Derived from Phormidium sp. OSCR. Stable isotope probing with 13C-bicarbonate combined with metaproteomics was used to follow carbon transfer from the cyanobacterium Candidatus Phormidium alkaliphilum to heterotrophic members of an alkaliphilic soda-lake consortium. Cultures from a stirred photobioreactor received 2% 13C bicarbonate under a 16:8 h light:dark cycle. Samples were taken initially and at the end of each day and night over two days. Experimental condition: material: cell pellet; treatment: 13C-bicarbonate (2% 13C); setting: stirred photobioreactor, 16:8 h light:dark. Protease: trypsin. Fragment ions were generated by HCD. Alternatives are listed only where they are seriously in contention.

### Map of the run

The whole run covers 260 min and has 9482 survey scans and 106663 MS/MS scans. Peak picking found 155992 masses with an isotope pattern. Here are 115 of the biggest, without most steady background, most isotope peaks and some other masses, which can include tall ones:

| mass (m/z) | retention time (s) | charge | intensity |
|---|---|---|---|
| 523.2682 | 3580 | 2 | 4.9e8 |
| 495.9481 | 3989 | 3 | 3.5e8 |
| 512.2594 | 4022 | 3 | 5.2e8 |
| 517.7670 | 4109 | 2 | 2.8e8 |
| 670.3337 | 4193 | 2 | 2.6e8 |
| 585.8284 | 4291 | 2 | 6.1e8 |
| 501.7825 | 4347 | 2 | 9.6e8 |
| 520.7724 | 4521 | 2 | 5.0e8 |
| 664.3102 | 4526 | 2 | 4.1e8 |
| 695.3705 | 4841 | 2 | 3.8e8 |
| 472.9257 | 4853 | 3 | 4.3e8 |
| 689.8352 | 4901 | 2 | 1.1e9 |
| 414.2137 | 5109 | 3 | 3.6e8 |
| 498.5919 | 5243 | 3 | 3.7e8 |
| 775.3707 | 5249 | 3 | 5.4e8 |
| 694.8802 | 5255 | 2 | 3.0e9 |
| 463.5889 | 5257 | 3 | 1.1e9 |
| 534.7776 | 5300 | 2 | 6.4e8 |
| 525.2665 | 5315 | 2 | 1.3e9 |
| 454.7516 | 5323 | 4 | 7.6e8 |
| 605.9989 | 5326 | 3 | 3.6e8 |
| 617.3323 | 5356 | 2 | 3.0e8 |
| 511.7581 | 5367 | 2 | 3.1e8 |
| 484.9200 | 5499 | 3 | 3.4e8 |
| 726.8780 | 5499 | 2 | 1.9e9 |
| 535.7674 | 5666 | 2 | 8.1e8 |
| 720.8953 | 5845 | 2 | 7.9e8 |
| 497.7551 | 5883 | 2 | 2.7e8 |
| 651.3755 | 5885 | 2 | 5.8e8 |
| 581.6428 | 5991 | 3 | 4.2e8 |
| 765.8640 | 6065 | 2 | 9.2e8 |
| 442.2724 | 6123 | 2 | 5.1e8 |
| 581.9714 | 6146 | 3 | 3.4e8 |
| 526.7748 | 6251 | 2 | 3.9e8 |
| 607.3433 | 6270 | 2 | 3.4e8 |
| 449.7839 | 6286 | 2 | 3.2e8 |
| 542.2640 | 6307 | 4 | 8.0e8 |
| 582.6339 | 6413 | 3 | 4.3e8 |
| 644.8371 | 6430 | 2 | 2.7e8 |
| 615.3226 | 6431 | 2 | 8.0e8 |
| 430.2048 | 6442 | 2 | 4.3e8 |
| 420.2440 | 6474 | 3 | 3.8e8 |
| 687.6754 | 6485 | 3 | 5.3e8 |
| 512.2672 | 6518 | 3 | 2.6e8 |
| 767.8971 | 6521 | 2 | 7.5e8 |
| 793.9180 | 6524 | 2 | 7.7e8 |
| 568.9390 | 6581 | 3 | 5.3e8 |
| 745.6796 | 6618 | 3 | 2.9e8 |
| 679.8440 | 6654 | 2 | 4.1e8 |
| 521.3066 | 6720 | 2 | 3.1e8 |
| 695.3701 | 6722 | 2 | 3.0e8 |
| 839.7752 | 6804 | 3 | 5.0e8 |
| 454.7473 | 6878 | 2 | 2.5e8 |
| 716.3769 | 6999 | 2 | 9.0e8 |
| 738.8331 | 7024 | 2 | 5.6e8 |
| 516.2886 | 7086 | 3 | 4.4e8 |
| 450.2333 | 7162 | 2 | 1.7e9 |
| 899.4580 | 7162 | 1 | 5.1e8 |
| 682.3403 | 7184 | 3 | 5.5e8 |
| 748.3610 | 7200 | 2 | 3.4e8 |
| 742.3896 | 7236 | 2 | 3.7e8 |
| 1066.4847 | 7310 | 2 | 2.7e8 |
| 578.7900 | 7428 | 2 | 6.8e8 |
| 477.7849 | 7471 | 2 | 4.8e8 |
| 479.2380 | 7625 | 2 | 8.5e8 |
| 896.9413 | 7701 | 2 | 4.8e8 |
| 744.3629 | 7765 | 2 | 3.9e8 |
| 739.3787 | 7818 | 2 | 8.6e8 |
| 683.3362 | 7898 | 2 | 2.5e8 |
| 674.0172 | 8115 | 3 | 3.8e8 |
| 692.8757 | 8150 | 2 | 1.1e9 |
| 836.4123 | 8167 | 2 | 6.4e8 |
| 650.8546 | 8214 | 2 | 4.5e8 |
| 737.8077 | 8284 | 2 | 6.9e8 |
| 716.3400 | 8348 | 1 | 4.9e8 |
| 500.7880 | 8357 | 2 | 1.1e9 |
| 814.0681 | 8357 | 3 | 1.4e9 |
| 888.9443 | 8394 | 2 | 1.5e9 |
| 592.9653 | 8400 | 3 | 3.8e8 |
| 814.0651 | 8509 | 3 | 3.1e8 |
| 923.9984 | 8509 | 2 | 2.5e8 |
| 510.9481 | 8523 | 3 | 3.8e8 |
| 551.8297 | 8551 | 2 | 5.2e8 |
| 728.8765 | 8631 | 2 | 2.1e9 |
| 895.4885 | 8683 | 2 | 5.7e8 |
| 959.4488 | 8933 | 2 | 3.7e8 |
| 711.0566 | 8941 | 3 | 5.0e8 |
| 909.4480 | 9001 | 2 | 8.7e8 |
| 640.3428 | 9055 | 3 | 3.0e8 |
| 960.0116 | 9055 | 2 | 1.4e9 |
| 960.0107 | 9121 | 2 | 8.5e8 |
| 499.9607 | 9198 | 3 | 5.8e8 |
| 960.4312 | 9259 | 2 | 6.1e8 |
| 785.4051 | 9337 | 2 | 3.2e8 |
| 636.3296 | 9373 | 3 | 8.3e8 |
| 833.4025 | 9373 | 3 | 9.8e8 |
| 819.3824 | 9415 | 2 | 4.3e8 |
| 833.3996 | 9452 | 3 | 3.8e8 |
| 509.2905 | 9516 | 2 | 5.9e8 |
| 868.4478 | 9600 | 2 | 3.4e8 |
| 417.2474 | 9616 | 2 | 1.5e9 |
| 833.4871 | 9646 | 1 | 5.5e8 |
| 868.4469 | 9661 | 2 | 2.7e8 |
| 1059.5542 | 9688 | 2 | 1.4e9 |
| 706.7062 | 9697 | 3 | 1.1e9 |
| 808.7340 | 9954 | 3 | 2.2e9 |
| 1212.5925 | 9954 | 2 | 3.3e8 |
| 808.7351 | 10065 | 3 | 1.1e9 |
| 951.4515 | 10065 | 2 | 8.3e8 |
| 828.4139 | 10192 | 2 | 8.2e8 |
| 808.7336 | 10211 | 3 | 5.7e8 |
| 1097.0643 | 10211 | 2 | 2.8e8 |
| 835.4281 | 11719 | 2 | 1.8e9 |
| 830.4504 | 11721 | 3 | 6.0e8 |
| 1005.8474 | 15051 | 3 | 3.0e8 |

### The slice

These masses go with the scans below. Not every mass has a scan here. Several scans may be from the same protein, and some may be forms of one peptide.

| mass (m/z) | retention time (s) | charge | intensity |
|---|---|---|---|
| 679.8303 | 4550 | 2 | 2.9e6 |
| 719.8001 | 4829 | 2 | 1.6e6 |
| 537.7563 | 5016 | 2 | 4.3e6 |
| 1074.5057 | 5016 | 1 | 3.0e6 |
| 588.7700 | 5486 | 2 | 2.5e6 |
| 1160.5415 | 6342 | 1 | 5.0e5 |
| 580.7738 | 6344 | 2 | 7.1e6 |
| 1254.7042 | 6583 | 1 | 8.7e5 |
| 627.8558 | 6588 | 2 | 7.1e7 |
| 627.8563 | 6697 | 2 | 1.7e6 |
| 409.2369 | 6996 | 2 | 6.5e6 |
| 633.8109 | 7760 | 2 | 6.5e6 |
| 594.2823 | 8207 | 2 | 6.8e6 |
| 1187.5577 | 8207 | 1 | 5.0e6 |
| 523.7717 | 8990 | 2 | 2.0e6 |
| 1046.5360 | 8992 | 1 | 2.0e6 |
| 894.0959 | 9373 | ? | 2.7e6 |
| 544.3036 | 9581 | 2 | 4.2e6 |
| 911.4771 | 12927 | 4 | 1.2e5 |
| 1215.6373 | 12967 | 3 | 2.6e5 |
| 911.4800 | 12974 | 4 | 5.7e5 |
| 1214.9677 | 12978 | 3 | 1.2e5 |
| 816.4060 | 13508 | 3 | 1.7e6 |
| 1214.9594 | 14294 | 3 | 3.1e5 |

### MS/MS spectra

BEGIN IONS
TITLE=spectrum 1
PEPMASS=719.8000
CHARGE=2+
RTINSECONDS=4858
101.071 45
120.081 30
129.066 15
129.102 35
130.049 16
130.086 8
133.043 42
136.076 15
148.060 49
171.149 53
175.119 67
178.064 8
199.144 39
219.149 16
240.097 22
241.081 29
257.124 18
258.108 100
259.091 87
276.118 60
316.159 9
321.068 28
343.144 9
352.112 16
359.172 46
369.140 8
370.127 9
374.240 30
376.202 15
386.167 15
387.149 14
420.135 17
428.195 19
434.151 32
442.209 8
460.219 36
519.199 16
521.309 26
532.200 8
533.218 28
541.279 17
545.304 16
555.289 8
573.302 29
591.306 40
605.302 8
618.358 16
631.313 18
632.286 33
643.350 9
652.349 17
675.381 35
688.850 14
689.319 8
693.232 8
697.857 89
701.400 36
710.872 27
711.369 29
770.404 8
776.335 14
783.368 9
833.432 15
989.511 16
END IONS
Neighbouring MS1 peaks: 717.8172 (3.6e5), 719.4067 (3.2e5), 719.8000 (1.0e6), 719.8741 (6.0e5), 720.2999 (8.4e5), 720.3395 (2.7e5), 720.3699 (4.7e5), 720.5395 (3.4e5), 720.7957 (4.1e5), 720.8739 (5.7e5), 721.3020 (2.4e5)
Candidate sequences:
1) VVC[Carbamidomethyl]C[Carbamidomethyl]LGSDGSQQE - very strong
Ions assigned:
258.11  y2-H2O
259.09  y2-NH3
276.12  y2
171.15  a2
148.06  y1
359.17  b3
101.07  Imm-Q
133.04  Imm-C(cam)
199.14  b2
632.29  b5
434.15  int. C[Carbamidomethyl]C[Carbamidomethyl]L
533.22  int. VC[Carbamidomethyl]C[Carbamidomethyl]L
420.14  int. VC[Carbamidomethyl]C[Carbamidomethyl]
130.05  y1-H2O
519.20  b4
386.17  y3-H2O
387.15  y3-NH3
776.34  b7
689.32  b6

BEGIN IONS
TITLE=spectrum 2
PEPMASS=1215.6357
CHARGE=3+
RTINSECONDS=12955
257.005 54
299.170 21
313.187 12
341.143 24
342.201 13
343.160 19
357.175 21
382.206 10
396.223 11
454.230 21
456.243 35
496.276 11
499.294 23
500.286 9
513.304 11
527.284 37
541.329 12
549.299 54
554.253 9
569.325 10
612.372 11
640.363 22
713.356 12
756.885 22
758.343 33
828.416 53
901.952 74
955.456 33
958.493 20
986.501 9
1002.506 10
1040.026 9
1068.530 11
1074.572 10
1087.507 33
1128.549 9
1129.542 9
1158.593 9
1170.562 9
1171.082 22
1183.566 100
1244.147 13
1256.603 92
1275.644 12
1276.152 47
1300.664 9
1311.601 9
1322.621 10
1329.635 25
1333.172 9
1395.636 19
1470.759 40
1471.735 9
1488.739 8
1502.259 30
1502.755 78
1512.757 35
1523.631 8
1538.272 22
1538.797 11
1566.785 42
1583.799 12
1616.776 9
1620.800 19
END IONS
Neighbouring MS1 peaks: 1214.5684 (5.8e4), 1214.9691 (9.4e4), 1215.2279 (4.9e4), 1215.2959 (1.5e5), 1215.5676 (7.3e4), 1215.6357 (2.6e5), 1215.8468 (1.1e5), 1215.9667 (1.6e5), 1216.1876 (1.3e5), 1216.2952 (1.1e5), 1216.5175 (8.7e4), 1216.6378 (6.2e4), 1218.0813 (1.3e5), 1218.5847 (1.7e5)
Candidate sequences:
1) LLDAGVAPQDIPLPHEFILDTSKM[Oxidation]AELYPSFAK selected as M+2 - moderate
Ions assigned:
1502.76  y26²⁺ M+1
549.30  y5
1276.15  y22²⁺ M+1
1502.26  y26²⁺
640.36  b7
342.20  b3
1275.64  y22²⁺
541.33  a6
612.37  a7
1538.80  b28-H2O²⁺
569.33  b6
1170.56  y20²⁺
1300.66  y11
1471.74  y13-NH3
1488.74  y13

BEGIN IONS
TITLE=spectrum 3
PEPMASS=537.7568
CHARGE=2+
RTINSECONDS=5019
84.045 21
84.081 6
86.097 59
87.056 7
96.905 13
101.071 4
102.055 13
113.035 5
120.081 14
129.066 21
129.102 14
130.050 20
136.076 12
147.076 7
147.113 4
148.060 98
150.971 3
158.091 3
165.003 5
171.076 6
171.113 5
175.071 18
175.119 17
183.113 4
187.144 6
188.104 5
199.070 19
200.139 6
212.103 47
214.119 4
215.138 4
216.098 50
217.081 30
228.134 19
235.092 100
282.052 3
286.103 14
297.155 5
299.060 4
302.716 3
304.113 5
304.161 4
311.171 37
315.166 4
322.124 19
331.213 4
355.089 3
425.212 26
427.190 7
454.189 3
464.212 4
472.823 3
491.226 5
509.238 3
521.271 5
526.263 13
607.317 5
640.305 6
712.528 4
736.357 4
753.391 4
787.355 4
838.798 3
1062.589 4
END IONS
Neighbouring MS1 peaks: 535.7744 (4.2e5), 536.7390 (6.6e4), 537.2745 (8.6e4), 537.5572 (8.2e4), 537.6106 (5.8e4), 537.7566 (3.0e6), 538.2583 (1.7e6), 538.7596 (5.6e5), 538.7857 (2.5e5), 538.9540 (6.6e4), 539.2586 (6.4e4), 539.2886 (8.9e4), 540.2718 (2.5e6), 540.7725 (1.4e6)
Candidate sequences:
1) TNPNVNLSSE - very strong
Ions assigned:
235.09  y2
148.06  y1
86.10  Imm-L/I
216.10  b2
212.10  int. NP
311.17  int. PNV
217.08  y2-H2O
425.21  int. NPNV
84.05  Imm-E-H2O
130.05  y1-H2O
228.13  int. NL
322.12  y3
199.07  b2-NH3
175.07  int. SS
102.06  Imm-E
526.26  b5
427.19  b4
87.06  Imm-N
147.08  int. SS-CO
200.14  int. NL-CO
640.31  b6
297.16  int. NLS-H2O
188.10  a2
304.11  y3-H2O
753.39  b7
214.12  int. NV
315.17  int. NLS
736.36  b7-NH3
509.24  b5-NH3

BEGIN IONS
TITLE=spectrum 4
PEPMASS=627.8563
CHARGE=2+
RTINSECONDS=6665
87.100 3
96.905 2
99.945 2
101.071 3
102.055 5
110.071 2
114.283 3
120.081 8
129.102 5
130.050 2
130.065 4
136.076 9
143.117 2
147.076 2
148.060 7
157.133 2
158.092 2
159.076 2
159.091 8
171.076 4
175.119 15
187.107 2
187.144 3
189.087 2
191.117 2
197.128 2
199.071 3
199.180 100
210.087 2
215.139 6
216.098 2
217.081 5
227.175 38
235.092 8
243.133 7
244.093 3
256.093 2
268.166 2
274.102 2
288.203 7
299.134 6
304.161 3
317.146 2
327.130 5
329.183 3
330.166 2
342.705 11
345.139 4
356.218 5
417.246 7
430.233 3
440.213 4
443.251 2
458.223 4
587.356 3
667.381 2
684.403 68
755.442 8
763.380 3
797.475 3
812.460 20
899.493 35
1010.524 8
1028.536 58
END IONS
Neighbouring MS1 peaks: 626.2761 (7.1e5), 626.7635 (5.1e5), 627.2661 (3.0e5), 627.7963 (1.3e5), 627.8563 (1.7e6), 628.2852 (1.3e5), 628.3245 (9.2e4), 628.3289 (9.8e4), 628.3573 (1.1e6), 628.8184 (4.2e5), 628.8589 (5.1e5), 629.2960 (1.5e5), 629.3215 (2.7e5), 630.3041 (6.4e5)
Candidate sequences:
1) LIESGAPGIIER - very strong
Ions assigned:
199.18  a2
684.40  y6
1028.54  y10
227.18  b2
899.49  y9
812.46  y8
175.12  y1
342.71  y6²⁺
755.44  y7
1010.52  y10-H2O
417.25  y3
243.13  int. IE
215.14  int. IE-CO
356.22  b3
217.08  int. ES
102.06  Imm-E
345.14  int. ESGA
304.16  y2
587.36  y5
199.07  int. ES-H2O
256.09  int. ESG-H2O
216.10  int. SGA
274.10  int. ESG
189.09  int. ES-CO
667.38  y6-NH3
268.17  int. PGI
158.09  y1-NH3
330.17  int. IES
443.25  b4

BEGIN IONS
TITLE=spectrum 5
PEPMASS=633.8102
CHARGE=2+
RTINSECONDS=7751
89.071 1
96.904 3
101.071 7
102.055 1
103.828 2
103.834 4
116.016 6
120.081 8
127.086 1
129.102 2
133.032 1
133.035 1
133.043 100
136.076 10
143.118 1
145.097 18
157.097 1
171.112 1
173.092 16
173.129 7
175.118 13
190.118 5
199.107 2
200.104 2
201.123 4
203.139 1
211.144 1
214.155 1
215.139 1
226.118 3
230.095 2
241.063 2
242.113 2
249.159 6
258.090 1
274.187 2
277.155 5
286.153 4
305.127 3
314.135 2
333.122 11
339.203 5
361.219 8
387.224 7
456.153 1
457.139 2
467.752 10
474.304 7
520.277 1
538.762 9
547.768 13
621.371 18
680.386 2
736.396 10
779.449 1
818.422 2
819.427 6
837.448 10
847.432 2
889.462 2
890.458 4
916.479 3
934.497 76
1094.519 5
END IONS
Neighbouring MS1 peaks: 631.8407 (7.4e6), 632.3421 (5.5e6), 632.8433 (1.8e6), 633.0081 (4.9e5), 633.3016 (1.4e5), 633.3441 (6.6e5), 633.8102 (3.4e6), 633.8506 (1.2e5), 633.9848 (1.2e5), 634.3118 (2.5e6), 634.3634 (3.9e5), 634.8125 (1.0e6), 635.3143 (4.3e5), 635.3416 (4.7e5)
Candidate sequences:
1) TAC[Carbamidomethyl]PTDFLSVR - very strong
Ions assigned:
133.04  Imm-C(cam)
934.50  y8
621.37  y5
145.10  a2
173.09  b2
547.77  y9²⁺
175.12  y1
333.12  b3
736.40  y6
467.75  y8²⁺
837.45  y7
538.76  y9-H2O²⁺
120.08  Imm-F
361.22  y3
474.30  y4
173.13  int. LS-CO
819.43  y7-H2O
1094.52  y9
201.12  int. LS
305.13  a3
916.48  y8-H2O
199.11  int. PT
230.10  int. C[Carbamidomethyl]P-CO
314.14  int. PTD
274.19  y2
258.09  int. C[Carbamidomethyl]P
171.11  int. PT-CO

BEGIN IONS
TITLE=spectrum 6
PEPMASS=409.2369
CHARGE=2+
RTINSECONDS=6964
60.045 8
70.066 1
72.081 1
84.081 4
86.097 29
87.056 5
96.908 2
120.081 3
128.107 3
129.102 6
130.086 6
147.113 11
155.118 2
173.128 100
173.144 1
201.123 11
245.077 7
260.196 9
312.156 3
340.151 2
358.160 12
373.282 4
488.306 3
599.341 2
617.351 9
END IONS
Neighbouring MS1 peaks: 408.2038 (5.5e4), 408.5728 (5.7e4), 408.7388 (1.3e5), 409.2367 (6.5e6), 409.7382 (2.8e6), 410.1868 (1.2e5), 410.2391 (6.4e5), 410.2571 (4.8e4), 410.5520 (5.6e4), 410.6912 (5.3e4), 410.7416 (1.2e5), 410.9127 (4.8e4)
Candidate sequences:
1) SLEDIIK - strong
Source protein: Serine/threonine protein kinase (Osc7112_2476, K9VHA4, Phormidium nigroviride)
Ions assigned:
173.13  a2
86.10  Imm-L/I
358.16  int. LED
201.12  b2
147.11  y1
617.35  y5
260.20  y2
60.05  a1
245.08  int. ED
129.10  y1-H2O
130.09  y1-NH3
373.28  y3
84.08  Imm-K-NH3
488.31  y4
312.16  b3-H2O
599.34  y5-H2O
340.15  int. LED-H2O

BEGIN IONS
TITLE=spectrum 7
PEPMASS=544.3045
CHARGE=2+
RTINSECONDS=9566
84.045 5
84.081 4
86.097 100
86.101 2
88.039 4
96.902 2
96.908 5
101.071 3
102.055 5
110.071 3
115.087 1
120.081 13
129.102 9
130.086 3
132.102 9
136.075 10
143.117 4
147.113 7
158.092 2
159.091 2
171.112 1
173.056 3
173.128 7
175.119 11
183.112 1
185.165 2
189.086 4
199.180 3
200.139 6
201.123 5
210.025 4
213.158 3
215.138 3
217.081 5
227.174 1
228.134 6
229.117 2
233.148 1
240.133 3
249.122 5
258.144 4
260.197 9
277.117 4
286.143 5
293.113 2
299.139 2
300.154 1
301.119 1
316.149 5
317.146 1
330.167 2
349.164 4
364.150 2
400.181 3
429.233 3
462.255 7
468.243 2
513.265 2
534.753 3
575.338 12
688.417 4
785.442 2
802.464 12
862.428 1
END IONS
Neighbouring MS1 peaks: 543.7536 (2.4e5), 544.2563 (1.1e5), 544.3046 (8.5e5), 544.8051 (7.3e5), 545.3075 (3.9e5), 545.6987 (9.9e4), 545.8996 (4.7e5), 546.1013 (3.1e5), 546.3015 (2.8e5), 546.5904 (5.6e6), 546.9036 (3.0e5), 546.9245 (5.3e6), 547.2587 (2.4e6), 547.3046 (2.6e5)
Candidate sequences:
1) DGINILSDLK - very strong
Source protein: Chaperone protein DnaJ (dnaJ, A0A1U7JA80, Phormidium tenue)
Ions assigned:
86.10  Imm-L/I
575.34  y5
802.46  y7
260.20  y2
129.10  y1-H2O
147.11  y1
173.13  int. LS-CO
462.26  y4
228.13  int. IN
200.14  int. IN-CO
201.12  int. LS
286.14  b3
316.15  int. LSD
258.14  a3
688.42  y6
88.04  a1
143.12  int. GI-CO
84.08  Imm-K-NH3
400.18  b4
199.18  int. IL-CO
429.23  int. ILSD
130.09  y1-NH3
173.06  b2
785.44  y7-NH3
513.27  b5
229.12  int. DL
171.11  int. GI
227.17  int. IL
183.11  int. LS-H2O

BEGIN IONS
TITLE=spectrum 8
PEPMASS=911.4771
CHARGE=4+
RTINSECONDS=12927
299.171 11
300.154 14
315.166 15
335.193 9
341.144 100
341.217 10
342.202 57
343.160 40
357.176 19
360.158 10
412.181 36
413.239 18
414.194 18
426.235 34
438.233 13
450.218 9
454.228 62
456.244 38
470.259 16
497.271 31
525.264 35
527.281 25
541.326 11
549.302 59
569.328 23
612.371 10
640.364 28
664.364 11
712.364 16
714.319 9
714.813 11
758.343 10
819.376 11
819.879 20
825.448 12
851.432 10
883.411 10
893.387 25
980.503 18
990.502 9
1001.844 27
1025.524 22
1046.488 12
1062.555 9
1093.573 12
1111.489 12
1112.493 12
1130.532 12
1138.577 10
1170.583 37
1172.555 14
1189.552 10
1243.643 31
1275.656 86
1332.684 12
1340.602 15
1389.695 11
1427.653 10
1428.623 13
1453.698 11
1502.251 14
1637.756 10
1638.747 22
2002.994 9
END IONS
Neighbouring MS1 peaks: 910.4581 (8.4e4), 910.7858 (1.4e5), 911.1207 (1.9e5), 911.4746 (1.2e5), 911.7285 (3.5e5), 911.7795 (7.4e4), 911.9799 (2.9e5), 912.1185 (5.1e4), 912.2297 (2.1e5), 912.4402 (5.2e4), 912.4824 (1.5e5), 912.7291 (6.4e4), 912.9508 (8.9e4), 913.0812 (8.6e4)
Candidate sequences:
1) LLDAGVAPQDIPLPHEFILDTSKM[Oxidation]AELYPSFAK - strong
Ions assigned:
341.14  int. PQD
1275.66  y22²⁺
454.23  int. PQDI
549.30  y5
342.20  b3
343.16  int. DAGV
1170.58  y20²⁺
412.18  int. APQD
1243.64  y22-CH4SO²⁺
640.36  b7
1001.84  y26³⁺
569.33  b6
1025.52  y9
357.18  int. QDI
980.50  b10
413.24  b4
712.36  y6
470.26  b5
300.15  int. LDA
1172.56  y10
1502.25  y26²⁺
1093.57  b11
825.45  y7
664.36  int. PQDIPL
299.17  int. AGVA
1389.70  y24²⁺
1138.58  y20-CH4SO²⁺
612.37  a7

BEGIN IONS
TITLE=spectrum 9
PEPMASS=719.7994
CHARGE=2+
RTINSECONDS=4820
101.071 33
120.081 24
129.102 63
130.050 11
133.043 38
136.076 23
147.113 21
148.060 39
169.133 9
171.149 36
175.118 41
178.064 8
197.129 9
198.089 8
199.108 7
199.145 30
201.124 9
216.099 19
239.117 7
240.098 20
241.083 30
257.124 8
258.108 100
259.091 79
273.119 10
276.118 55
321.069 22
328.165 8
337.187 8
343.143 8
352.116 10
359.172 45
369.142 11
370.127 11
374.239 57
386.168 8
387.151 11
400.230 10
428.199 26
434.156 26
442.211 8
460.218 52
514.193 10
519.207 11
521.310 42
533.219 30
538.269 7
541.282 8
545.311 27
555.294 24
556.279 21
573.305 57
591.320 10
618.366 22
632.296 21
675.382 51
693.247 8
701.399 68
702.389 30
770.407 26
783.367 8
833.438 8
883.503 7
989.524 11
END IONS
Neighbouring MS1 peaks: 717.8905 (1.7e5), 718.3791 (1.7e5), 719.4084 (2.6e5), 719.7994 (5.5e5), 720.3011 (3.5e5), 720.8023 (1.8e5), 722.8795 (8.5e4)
Same precursor as scan 1. Recurring here: that scan's b2, b3, b4, b5, y1 and y2.
Candidate sequences:
1) VVC[Carbamidomethyl]C[Carbamidomethyl]LGSDGSQQE - very strong
Ions assigned:
258.11  y2-H2O
259.09  y2-NH3
276.12  y2
359.17  b3
148.06  y1
133.04  Imm-C(cam)
171.15  a2
101.07  Imm-Q
199.15  b2
533.22  int. VC[Carbamidomethyl]C[Carbamidomethyl]L
434.16  int. C[Carbamidomethyl]C[Carbamidomethyl]L
632.30  b5
387.15  y3-NH3
519.21  b4
130.05  y1-H2O
273.12  int. GSQ
386.17  y3-H2O

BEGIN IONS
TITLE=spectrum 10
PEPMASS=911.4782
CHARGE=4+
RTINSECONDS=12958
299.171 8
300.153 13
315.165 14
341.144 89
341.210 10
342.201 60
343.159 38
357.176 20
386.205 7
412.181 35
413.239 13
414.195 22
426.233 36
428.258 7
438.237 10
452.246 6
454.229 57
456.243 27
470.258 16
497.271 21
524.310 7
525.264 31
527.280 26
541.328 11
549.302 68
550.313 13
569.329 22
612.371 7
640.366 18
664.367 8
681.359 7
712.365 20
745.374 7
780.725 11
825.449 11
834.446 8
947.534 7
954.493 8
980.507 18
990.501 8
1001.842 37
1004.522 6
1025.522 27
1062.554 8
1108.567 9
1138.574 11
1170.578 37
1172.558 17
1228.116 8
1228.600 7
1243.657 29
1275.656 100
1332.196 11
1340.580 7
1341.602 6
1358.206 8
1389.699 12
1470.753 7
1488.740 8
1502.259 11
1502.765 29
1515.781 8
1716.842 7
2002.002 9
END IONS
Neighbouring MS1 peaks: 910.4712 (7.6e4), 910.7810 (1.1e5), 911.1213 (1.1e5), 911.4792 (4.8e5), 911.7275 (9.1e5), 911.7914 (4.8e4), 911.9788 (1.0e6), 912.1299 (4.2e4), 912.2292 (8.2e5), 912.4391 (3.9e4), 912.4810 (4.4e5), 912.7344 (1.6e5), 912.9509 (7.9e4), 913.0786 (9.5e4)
Same precursor as scan 8. Shared peaks include scan 8's y7, y9, y10, y20²⁺, y22²⁺, y24²⁺, y26²⁺ and y26³⁺.
Candidate sequences:
1) LLDAGVAPQDIPLPHEFILDTSKM[Oxidation]AELYPSFAK - very strong
Ions assigned:
1275.66  y22²⁺
341.14  int. PQD
549.30  y5
342.20  b3
454.23  int. PQDI
343.16  int. DAGV
1001.84  y26³⁺
1170.58  y20²⁺
412.18  int. APQD
1502.77  y26²⁺ M+1
1243.66  y22-CH4SO²⁺
1025.52  y9
569.33  b6
712.37  y6
357.18  int. QDI
980.51  b10
640.37  b7
1172.56  y10
470.26  b5
413.24  b4
300.15  int. LDA
1389.70  y24²⁺
1502.26  y26²⁺
1138.57  y20-CH4SO²⁺
825.45  y7
1332.20  y23²⁺
780.73  y20³⁺
1108.57  y10-CH4SO
299.17  int. AGVA
954.49  y8
664.37  int. PQDIPL
1488.74  y13
1716.84  y15
612.37  a7
452.25  y4

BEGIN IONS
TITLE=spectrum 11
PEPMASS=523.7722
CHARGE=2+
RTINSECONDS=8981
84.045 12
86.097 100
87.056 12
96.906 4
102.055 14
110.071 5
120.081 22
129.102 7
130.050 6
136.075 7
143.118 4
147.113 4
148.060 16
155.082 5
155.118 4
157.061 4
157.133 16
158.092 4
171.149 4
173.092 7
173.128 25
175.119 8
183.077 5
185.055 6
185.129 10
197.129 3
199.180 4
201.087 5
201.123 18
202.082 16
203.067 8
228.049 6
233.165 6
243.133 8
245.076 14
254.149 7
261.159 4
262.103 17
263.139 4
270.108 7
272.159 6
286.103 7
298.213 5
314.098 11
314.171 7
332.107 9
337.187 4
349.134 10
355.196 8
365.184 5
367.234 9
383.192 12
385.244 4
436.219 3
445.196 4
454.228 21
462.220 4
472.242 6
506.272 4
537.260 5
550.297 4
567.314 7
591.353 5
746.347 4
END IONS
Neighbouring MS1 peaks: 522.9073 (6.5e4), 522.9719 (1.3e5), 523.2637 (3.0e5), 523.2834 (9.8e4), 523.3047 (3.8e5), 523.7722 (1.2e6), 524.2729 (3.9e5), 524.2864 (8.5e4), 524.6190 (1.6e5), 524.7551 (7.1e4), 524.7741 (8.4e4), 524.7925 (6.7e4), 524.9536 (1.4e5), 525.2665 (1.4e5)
Candidate sequences:
1) EASIALLSNE - very strong
Ions assigned:
86.10  Imm-L/I
173.13  int. SI-CO
454.23  b5-H2O
201.12  int. SI
262.10  y2
157.13  int. IA-CO
148.06  y1
202.08  int. SN
245.08  y2-NH3
102.06  a1
84.05  Imm-E-H2O
87.06  Imm-N
383.19  b4-H2O
185.13  int. IA
349.13  y3
332.11  y3-NH3
173.09  a2
567.31  b6-H2O
254.15  int. ASI-H2O
270.11  b3-H2O
130.05  y1-H2O
272.16  int. ASI
472.24  b5
183.08  b2-H2O
298.21  int. IAL
201.09  b2
462.22  y4
445.20  y4-NH3
385.24  int. SIAL

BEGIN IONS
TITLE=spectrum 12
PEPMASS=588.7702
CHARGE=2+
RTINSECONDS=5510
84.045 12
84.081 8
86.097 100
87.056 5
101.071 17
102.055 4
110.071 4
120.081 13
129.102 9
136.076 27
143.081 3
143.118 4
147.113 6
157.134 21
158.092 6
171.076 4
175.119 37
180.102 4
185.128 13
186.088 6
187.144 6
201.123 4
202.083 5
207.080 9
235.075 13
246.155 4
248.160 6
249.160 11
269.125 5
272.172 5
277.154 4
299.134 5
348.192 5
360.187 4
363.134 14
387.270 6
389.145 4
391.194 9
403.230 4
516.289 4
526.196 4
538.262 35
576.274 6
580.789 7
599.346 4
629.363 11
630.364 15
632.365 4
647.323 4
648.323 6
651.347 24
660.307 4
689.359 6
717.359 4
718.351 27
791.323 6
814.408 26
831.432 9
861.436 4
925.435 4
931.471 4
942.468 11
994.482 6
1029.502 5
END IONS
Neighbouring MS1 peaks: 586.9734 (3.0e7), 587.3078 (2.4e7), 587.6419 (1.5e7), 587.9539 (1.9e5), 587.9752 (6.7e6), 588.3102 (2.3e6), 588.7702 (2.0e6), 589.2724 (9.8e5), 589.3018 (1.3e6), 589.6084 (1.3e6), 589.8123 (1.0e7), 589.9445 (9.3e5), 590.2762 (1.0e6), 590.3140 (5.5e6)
Candidate sequences:
1) M[Oxidation]SQYIFTDR - very strong
Ions assigned:
86.10  Imm-L/I
175.12  y1
538.26  y4
136.08  Imm-Y
814.41  y6
651.35  y5
101.07  Imm-Q
363.13  b3
235.08  b2
120.08  Imm-F
84.05  Imm-Q-NH3
249.16  int. YI-CO
942.47  y7
207.08  a2
391.19  y3
158.09  y1-NH3
299.13  b3-CH4SO
1029.50  y8
171.08  b2-CH4SO
925.44  y7-NH3
277.15  int. YI
526.20  b4

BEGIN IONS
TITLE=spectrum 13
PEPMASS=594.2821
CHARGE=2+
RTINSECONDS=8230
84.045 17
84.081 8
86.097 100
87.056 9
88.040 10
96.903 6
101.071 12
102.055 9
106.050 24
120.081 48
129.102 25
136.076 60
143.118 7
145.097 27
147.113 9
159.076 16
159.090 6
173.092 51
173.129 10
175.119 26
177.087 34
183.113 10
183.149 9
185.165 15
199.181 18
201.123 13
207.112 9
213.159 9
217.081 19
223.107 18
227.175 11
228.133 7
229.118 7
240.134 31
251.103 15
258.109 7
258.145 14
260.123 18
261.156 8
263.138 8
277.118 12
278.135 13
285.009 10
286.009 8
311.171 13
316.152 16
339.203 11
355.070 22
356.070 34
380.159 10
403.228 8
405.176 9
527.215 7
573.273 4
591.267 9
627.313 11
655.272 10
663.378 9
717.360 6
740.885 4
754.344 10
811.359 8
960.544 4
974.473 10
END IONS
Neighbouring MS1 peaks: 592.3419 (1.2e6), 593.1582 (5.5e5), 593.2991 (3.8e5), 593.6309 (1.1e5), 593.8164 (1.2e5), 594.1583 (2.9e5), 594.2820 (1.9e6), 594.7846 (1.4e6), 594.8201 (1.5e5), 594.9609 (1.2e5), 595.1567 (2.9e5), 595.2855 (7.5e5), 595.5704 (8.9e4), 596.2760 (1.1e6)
Candidate sequences:
1) YSFEQVGVTAS - very strong
Ions assigned:
136.08  Imm-Y
120.08  Imm-F
177.09  y2
240.13  int. GVT-H2O
106.05  y1
260.12  y3-H2O
223.11  a2
84.05  Imm-E-H2O
159.08  y2-H2O
251.10  b2
258.15  int. GVT
278.14  y3
101.07  Imm-Q
88.04  y1-H2O
380.16  b3-H2O
655.27  b5
754.34  b6
102.06  Imm-E
405.18  int. FEQ
811.36  b7
527.22  b4

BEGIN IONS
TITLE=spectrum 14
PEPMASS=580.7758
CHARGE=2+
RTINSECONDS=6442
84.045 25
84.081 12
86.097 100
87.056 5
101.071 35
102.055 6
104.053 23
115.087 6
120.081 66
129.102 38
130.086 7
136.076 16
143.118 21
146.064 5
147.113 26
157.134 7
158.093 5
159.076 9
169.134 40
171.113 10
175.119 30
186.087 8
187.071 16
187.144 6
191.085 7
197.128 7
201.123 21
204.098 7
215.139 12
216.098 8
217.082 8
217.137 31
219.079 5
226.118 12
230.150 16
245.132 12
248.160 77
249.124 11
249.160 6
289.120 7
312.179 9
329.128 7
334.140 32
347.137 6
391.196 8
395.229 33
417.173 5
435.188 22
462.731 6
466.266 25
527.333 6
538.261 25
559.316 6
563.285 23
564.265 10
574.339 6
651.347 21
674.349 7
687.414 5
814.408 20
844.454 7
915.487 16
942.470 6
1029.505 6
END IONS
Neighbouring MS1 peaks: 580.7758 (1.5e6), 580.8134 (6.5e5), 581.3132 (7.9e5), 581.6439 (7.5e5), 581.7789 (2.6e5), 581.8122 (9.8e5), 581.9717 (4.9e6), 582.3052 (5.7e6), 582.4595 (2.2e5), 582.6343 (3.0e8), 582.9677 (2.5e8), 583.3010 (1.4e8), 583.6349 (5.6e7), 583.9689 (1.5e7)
Against scan 12, the neutral mass is about 15.99 Da lighter. Recurring here: scan 12's y1, y3, y4, y5, y6, y7 and y8. Shifted by that mass: that scan's b2 to 219.08, b3 to 347.14.
Candidate sequences:
1) MSQYIFTDR - very strong
Ions assigned:
86.10  Imm-L/I
120.08  Imm-F
101.07  Imm-Q
175.12  y1
538.26  y4
84.05  Imm-Q-NH3
104.05  Imm-M
651.35  y5
814.41  y6
136.08  Imm-Y
391.20  y3
191.09  a2
329.13  b3-H2O
942.47  y7
347.14  b3
1029.51  y8
462.73  y7-H2O²⁺
158.09  y1-NH3
219.08  b2

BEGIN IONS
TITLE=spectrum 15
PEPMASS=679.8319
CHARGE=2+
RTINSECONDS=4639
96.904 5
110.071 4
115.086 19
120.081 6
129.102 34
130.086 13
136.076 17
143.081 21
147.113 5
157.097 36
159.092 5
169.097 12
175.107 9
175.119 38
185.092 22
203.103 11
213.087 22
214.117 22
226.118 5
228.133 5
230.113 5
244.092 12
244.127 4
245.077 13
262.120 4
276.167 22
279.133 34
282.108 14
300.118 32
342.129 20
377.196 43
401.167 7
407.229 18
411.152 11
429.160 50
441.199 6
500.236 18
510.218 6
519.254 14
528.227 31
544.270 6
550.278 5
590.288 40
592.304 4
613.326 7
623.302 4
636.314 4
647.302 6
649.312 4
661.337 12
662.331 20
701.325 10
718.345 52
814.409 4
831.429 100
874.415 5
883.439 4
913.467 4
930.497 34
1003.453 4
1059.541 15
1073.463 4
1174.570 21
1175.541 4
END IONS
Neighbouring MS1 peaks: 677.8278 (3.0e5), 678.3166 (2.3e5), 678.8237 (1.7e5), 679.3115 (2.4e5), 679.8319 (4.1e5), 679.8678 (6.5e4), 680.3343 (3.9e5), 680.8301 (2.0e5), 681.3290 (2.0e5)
Candidate sequences:
1) SPDEVLQANETR - very strong
Ions assigned:
831.43  y7
718.35  y6
429.16  b4
590.29  y5
175.12  y1
157.10  a2
930.50  y8
300.12  b3
528.23  b5
276.17  y2
185.09  b2
213.09  int. PD
1174.57  y10
342.13  int. PDE
500.24  a5
1059.54  y9
519.25  y4
282.11  b3-H2O
245.08  int. DE
244.09  int. NE
411.15  b4-H2O
701.33  y6-NH3
401.17  a4
441.20  int. PDEV
510.22  b5-H2O
814.41  y7-NH3
913.47  y8-NH3
623.30  b6-H2O
636.31  y11²⁺

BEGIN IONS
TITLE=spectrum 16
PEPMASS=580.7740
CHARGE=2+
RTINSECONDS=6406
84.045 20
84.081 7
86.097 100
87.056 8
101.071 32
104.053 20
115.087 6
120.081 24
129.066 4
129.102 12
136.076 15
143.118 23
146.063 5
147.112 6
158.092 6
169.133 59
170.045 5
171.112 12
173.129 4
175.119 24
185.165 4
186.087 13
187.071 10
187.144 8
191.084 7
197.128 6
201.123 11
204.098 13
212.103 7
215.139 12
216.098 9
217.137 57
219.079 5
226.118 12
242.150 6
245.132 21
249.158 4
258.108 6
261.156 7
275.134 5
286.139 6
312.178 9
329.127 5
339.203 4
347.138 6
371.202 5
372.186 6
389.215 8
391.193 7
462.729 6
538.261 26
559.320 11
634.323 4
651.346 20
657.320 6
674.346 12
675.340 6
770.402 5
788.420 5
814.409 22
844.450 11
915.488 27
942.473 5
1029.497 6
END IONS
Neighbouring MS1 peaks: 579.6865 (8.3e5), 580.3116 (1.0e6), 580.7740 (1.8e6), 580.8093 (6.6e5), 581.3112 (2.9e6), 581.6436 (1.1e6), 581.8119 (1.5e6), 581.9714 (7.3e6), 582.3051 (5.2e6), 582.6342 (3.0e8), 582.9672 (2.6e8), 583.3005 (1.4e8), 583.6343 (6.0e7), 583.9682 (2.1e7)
Same precursor as scan 14. Recurring here: that scan's b3, y1, y3, y4, y5, y6, y7 and y8.
Candidate sequences:
1) MSQYIFTDR - very strong
Ions assigned:
86.10  Imm-L/I
101.07  Imm-Q
538.26  y4
175.12  y1
120.08  Imm-F
814.41  y6
84.05  Imm-Q-NH3
651.35  y5
104.05  Imm-M
136.08  Imm-Y
191.08  a2
391.19  y3
347.14  b3
1029.50  y8
158.09  y1-NH3
462.73  y7-H2O²⁺
219.08  b2
329.13  b3-H2O
942.47  y7
634.32  y5-NH3

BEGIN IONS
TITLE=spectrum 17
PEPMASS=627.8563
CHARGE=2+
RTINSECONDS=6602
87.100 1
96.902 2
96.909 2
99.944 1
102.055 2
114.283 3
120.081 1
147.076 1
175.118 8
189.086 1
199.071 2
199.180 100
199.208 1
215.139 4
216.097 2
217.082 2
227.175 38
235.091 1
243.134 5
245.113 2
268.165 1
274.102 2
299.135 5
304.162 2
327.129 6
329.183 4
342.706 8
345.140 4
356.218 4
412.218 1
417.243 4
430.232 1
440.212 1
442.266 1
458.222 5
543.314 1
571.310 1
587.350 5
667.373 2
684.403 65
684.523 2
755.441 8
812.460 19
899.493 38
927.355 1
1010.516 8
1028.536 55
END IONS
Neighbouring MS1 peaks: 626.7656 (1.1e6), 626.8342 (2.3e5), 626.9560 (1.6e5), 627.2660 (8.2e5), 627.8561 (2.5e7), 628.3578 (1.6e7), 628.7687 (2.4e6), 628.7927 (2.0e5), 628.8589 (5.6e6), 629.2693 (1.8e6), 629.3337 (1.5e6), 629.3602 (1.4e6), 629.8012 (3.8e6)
Same precursor as scan 4. Recurring here: that scan's y3, y5, y6, y6²⁺, y7, y8, y9 and y10.
Candidate sequences:
1) LIESGAPGIIER - very strong
Ions assigned:
199.18  a2
684.40  y6
1028.54  y10
227.18  b2
899.49  y9
812.46  y8
175.12  y1
342.71  y6²⁺
755.44  y7
1010.52  y10-H2O
587.35  y5
243.13  int. IE
345.14  int. ESGA
356.22  b3
215.14  int. IE-CO
417.24  y3
217.08  int. ES
199.07  int. ES-H2O
304.16  y2
216.10  int. SGA
102.06  Imm-E
274.10  int. ESG
667.37  y6-NH3
268.17  int. PGI
571.31  b6
543.31  a6
189.09  int. ES-CO

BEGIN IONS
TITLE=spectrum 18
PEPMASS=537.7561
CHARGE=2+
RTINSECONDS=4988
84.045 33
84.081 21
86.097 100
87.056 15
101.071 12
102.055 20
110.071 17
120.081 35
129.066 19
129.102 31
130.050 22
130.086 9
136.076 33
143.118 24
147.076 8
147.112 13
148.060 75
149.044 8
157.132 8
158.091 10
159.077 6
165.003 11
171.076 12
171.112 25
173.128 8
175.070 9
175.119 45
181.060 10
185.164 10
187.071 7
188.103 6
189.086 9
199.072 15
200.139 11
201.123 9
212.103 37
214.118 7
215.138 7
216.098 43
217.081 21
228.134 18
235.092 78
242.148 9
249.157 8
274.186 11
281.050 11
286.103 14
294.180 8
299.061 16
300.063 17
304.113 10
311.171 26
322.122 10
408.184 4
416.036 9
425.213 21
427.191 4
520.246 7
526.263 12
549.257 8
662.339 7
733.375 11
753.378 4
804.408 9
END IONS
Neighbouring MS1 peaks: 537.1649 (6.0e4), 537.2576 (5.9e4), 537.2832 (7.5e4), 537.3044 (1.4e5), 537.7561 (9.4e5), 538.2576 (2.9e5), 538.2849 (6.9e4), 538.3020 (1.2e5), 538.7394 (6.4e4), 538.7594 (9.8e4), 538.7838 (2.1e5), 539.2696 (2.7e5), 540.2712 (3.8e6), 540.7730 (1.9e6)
The same precursor as scan 3. Shared peaks include that scan's b2, b4, b5, b7, y1, y2 and y3.
Candidate sequences:
1) TNPNVNLSSE - very strong
Ions assigned:
86.10  Imm-L/I
235.09  y2
148.06  y1
216.10  b2
84.05  Imm-E-H2O
311.17  int. PNV
130.05  y1-H2O
425.21  int. NPNV
217.08  y2-H2O
102.06  Imm-E
199.07  b2-NH3
87.06  Imm-N
526.26  b5
322.12  y3
304.11  y3-H2O
549.26  y5
188.10  a2
427.19  b4
753.38  b7

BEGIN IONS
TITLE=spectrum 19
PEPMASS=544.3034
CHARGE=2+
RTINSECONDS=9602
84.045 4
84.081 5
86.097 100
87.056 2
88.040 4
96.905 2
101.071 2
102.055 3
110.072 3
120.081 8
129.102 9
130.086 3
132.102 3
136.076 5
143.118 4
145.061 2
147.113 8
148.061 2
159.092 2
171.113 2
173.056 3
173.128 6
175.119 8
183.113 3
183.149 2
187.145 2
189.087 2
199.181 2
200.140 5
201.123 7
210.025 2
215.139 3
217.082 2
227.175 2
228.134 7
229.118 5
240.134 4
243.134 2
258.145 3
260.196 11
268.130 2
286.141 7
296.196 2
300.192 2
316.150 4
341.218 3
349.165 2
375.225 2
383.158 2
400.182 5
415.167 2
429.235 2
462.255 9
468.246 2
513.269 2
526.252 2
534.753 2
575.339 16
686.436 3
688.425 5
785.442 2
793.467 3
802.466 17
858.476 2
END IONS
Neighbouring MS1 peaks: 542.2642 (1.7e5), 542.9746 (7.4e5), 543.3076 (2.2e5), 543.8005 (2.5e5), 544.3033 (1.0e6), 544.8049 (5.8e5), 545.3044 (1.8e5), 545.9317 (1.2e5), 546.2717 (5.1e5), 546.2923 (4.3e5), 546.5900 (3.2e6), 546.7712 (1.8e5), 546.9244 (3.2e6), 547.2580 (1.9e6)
The same precursor as scan 7. Recurring here: scan 7's b4, b5, y1, y2, y4, y5, y6 and y7.
Candidate sequences:
1) DGINILSDLK - very strong
Source protein: Chaperone protein DnaJ (dnaJ, A0A1U7JA80, Phormidium tenue)
Ions assigned:
86.10  Imm-L/I
802.47  y7
575.34  y5
260.20  y2
129.10  y1-H2O
462.26  y4
147.11  y1
201.12  int. LS
228.13  int. IN
286.14  b3
173.13  int. LS-CO
84.08  Imm-K-NH3
688.43  y6
200.14  int. IN-CO
229.12  int. DL
400.18  b4
143.12  int. GI-CO
316.15  int. LSD
88.04  a1
258.15  a3
130.09  y1-NH3
173.06  b2
341.22  int. INI
183.11  int. LS-H2O
227.18  int. IL
375.23  y3
785.44  y7-NH3
199.18  int. IL-CO
268.13  b3-H2O
145.06  a2
429.24  int. ILSD
513.27  b5
383.16  b4-NH3
87.06  Imm-N
171.11  int. GI

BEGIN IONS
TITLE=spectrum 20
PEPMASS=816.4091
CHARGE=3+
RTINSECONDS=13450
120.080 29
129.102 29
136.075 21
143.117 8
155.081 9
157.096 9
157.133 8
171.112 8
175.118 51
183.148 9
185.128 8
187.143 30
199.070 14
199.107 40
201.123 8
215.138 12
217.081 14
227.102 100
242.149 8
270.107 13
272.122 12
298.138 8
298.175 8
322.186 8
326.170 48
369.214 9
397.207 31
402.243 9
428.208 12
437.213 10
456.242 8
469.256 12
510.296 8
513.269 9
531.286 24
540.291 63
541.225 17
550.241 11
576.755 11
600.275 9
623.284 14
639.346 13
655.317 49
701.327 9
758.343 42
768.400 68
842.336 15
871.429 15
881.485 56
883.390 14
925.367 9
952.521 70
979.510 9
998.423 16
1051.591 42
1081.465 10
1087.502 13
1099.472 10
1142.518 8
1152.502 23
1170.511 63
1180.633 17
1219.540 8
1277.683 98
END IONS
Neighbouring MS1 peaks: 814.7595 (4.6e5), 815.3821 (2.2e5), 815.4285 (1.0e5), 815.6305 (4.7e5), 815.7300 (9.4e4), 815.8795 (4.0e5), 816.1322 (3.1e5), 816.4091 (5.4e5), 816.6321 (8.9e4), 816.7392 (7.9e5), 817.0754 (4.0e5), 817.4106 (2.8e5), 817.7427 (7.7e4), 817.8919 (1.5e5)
Candidate sequences:
1) GVGGHTGGPYDTAPEVAILDAFFR - strong
Ions assigned:
227.10  int. PE
1277.68  y11
952.52  y8
768.40  y6
1170.51  b13
540.29  y4
881.49  y7
175.12  y1
655.32  y5
326.17  int. PEV
1051.59  y9
199.11  int. PE-CO
397.21  int. APEV
129.10  a2
120.08  Imm-F
1152.50  b13-H2O
136.08  Imm-Y
1180.63  y10
998.42  b11
217.08  int. DT
623.28  b8
199.07  int. DT-H2O
639.35  y11²⁺
469.26  y3
550.24  b12²⁺
576.76  b13-H2O²⁺
1081.47  b12-H2O
1099.47  b12
157.10  b2
155.08  int. GP
1142.52  a13
157.13  int. AI-CO
143.12  int. VA-CO
322.19  y2
185.13  int. AI
171.11  int. VA
298.14  int. APE

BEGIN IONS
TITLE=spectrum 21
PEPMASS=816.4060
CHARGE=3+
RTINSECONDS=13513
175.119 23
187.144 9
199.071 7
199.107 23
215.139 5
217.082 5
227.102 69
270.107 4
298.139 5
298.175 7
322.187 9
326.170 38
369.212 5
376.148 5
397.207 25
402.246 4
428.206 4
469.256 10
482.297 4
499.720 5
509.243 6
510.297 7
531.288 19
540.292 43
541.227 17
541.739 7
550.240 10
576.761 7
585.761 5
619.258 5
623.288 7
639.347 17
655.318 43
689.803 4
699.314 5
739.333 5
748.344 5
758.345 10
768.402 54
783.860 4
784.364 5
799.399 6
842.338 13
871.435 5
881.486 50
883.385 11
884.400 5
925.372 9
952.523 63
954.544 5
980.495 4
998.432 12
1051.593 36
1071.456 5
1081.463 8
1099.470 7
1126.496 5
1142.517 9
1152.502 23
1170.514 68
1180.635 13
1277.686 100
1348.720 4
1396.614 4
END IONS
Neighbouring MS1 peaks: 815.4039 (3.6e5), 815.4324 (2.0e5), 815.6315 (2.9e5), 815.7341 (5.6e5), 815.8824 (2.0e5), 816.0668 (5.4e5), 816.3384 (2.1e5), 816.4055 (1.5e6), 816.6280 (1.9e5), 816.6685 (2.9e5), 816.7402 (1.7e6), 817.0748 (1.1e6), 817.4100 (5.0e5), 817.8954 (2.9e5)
Same precursor as scan 20. Shared peaks include scan 20's y5, y6, y7, y8, y9, y10, y11 and y11²⁺.
Candidate sequences:
1) GVGGHTGGPYDTAPEVAILDAFFR - very strong
Ions assigned:
1277.69  y11
227.10  int. PE
1170.51  b13
952.52  y8
768.40  y6
881.49  y7
540.29  y4
655.32  y5
326.17  int. PEV
1051.59  y9
397.21  int. APEV
199.11  int. PE-CO
1152.50  b13-H2O
175.12  y1
639.35  y11²⁺
1180.64  y10
998.43  b11
550.24  b12²⁺
469.26  y3
322.19  y2
1142.52  a13
1081.46  b12-H2O
576.76  b13-H2O²⁺
199.07  int. DT-H2O
1099.47  b12
623.29  b8
509.24  b6
739.33  b16-H2O²⁺
585.76  b13²⁺
217.08  int. DT
499.72  b11²⁺
784.36  b17²⁺ M+1
298.14  int. APE
748.34  b16²⁺
376.15  int. PYD
1396.61  b15
783.86  b17²⁺
1348.72  y12
689.80  b15-H2O²⁺

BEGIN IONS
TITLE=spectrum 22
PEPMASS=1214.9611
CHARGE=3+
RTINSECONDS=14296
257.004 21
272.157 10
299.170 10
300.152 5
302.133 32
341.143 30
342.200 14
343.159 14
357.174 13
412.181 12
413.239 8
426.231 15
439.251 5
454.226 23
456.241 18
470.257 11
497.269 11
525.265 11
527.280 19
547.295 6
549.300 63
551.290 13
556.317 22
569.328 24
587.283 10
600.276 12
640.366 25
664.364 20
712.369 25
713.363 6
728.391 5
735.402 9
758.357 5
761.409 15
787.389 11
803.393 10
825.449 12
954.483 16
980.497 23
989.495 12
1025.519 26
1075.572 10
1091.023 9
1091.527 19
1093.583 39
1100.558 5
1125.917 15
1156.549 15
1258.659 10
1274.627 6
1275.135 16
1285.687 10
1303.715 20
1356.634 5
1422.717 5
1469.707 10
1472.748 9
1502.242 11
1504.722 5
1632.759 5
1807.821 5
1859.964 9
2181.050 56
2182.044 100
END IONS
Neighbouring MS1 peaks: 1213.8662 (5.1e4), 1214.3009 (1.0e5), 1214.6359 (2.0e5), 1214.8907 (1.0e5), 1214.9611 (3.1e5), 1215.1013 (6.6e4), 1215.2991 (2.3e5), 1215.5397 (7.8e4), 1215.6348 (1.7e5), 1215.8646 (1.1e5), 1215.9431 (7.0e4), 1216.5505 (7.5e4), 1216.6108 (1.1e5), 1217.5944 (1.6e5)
Candidate sequences:
1) LLDAGVAPQDIPLPH[Oxidation]EFILDTSKMAELYPSFAK - weak
2) LLDAGVAPQDIPLPHEFILDTSKM[Oxidation]AELYPSFAK - weak
3) LLDAGVAPQDIPLP[Oxidation]HEFILDTSKMAELYPSFAK - very weak
The fragments leave the site open.
Ions assigned for the first candidate:
549.30  y5
1093.58  b11
341.14  int. PQD
1025.52  y9
712.37  y6
640.37  b7
569.33  b6
980.50  b10
454.23  int. PQDI
1303.72  b13
664.36  int. PQDIPL
954.48  y8
1156.55  y10
342.20  b3
343.16  int. DAGV
357.17  int. QDI
412.18  int. APQD
825.45  y7
1502.24  y26²⁺
470.26  b5
1075.57  b11-H2O
299.17  int. AGVA
1285.69  b13-H2O
1472.75  y13
413.24  b4
439.25  int. DIPL
300.15  int. LDA

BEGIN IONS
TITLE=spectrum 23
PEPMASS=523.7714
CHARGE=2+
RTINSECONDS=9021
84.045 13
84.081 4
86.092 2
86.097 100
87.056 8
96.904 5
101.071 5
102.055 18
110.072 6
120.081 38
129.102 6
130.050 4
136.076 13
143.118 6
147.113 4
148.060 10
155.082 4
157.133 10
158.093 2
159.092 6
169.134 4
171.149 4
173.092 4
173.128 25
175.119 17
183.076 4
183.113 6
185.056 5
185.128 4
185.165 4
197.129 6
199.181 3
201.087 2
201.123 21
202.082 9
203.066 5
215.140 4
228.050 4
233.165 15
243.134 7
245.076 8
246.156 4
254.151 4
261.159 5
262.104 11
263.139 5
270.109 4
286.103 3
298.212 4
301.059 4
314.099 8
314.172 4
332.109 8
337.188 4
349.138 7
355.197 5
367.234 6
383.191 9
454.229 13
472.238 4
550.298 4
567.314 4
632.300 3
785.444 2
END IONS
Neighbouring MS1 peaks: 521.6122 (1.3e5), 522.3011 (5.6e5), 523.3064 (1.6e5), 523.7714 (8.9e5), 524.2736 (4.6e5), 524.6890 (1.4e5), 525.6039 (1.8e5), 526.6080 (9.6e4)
Same precursor as scan 11. Recurring here: that scan's b2, b5, y1, y2 and y3.
Candidate sequences:
1) EASIALLSNE - very strong
Ions assigned:
86.10  Imm-L/I
102.06  a1
84.05  Imm-E-H2O
454.23  b5-H2O
262.10  y2
148.06  y1
383.19  b4-H2O
87.06  Imm-N
332.11  y3-NH3
245.08  y2-NH3
349.14  y3
183.08  b2-H2O
130.05  y1-H2O
270.11  b3-H2O
298.21  int. IAL
567.31  b6-H2O
173.09  a2
472.24  b5
785.44  b8
201.09  b2

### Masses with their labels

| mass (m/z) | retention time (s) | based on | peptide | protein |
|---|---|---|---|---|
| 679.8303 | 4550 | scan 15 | SPDEVLQANETR | - |
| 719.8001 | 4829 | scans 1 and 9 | VVC[Carbamidomethyl]C[Carbamidomethyl]LGSDGSQQE | - |
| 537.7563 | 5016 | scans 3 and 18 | TNPNVNLSSE | - |
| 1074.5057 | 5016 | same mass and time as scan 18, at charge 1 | TNPNVNLSSE | - |
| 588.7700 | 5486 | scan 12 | M[Oxidation]SQYIFTDR | - |
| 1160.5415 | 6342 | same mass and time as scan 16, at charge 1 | MSQYIFTDR | - |
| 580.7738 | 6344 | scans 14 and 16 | MSQYIFTDR | - |
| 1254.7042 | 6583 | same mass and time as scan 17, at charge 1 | LIESGAPGIIER | - |
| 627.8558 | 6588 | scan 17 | LIESGAPGIIER | - |
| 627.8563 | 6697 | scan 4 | LIESGAPGIIER | - |
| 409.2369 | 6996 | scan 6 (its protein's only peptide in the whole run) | SLEDIIK | Serine/threonine protein kinase (K9VHA4) (rests on one peptide) |
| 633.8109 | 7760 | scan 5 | TAC[Carbamidomethyl]PTDFLSVR | - |
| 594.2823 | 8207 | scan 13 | YSFEQVGVTAS | - |
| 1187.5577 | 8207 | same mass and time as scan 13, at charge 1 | YSFEQVGVTAS | - |
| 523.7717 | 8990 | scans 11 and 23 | EASIALLSNE | - |
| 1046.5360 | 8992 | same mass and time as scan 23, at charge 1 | EASIALLSNE | - |
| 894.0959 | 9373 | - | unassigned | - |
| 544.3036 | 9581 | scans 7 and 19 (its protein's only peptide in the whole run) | DGINILSDLK | dnaJ (rests on one peptide) |
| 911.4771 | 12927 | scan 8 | LLDAGVAPQDIPLPHEFILDTSKM[Oxidation]AELYPSFAK | - |
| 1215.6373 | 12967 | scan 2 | LLDAGVAPQDIPLPHEFILDTSKM[Oxidation]AELYPSFAK selected as M+2 (uncertain) | - |
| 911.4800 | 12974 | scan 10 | LLDAGVAPQDIPLPHEFILDTSKM[Oxidation]AELYPSFAK | - |
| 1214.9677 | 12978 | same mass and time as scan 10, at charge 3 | LLDAGVAPQDIPLPHEFILDTSKM[Oxidation]AELYPSFAK | - |
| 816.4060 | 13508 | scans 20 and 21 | GVGGHTGGPYDTAPEVAILDAFFR | - |
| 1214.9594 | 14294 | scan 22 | LLDAGVAPQDIPLPH[Oxidation]EFILDTSKMAELYPSFAK (site uncertain) | - |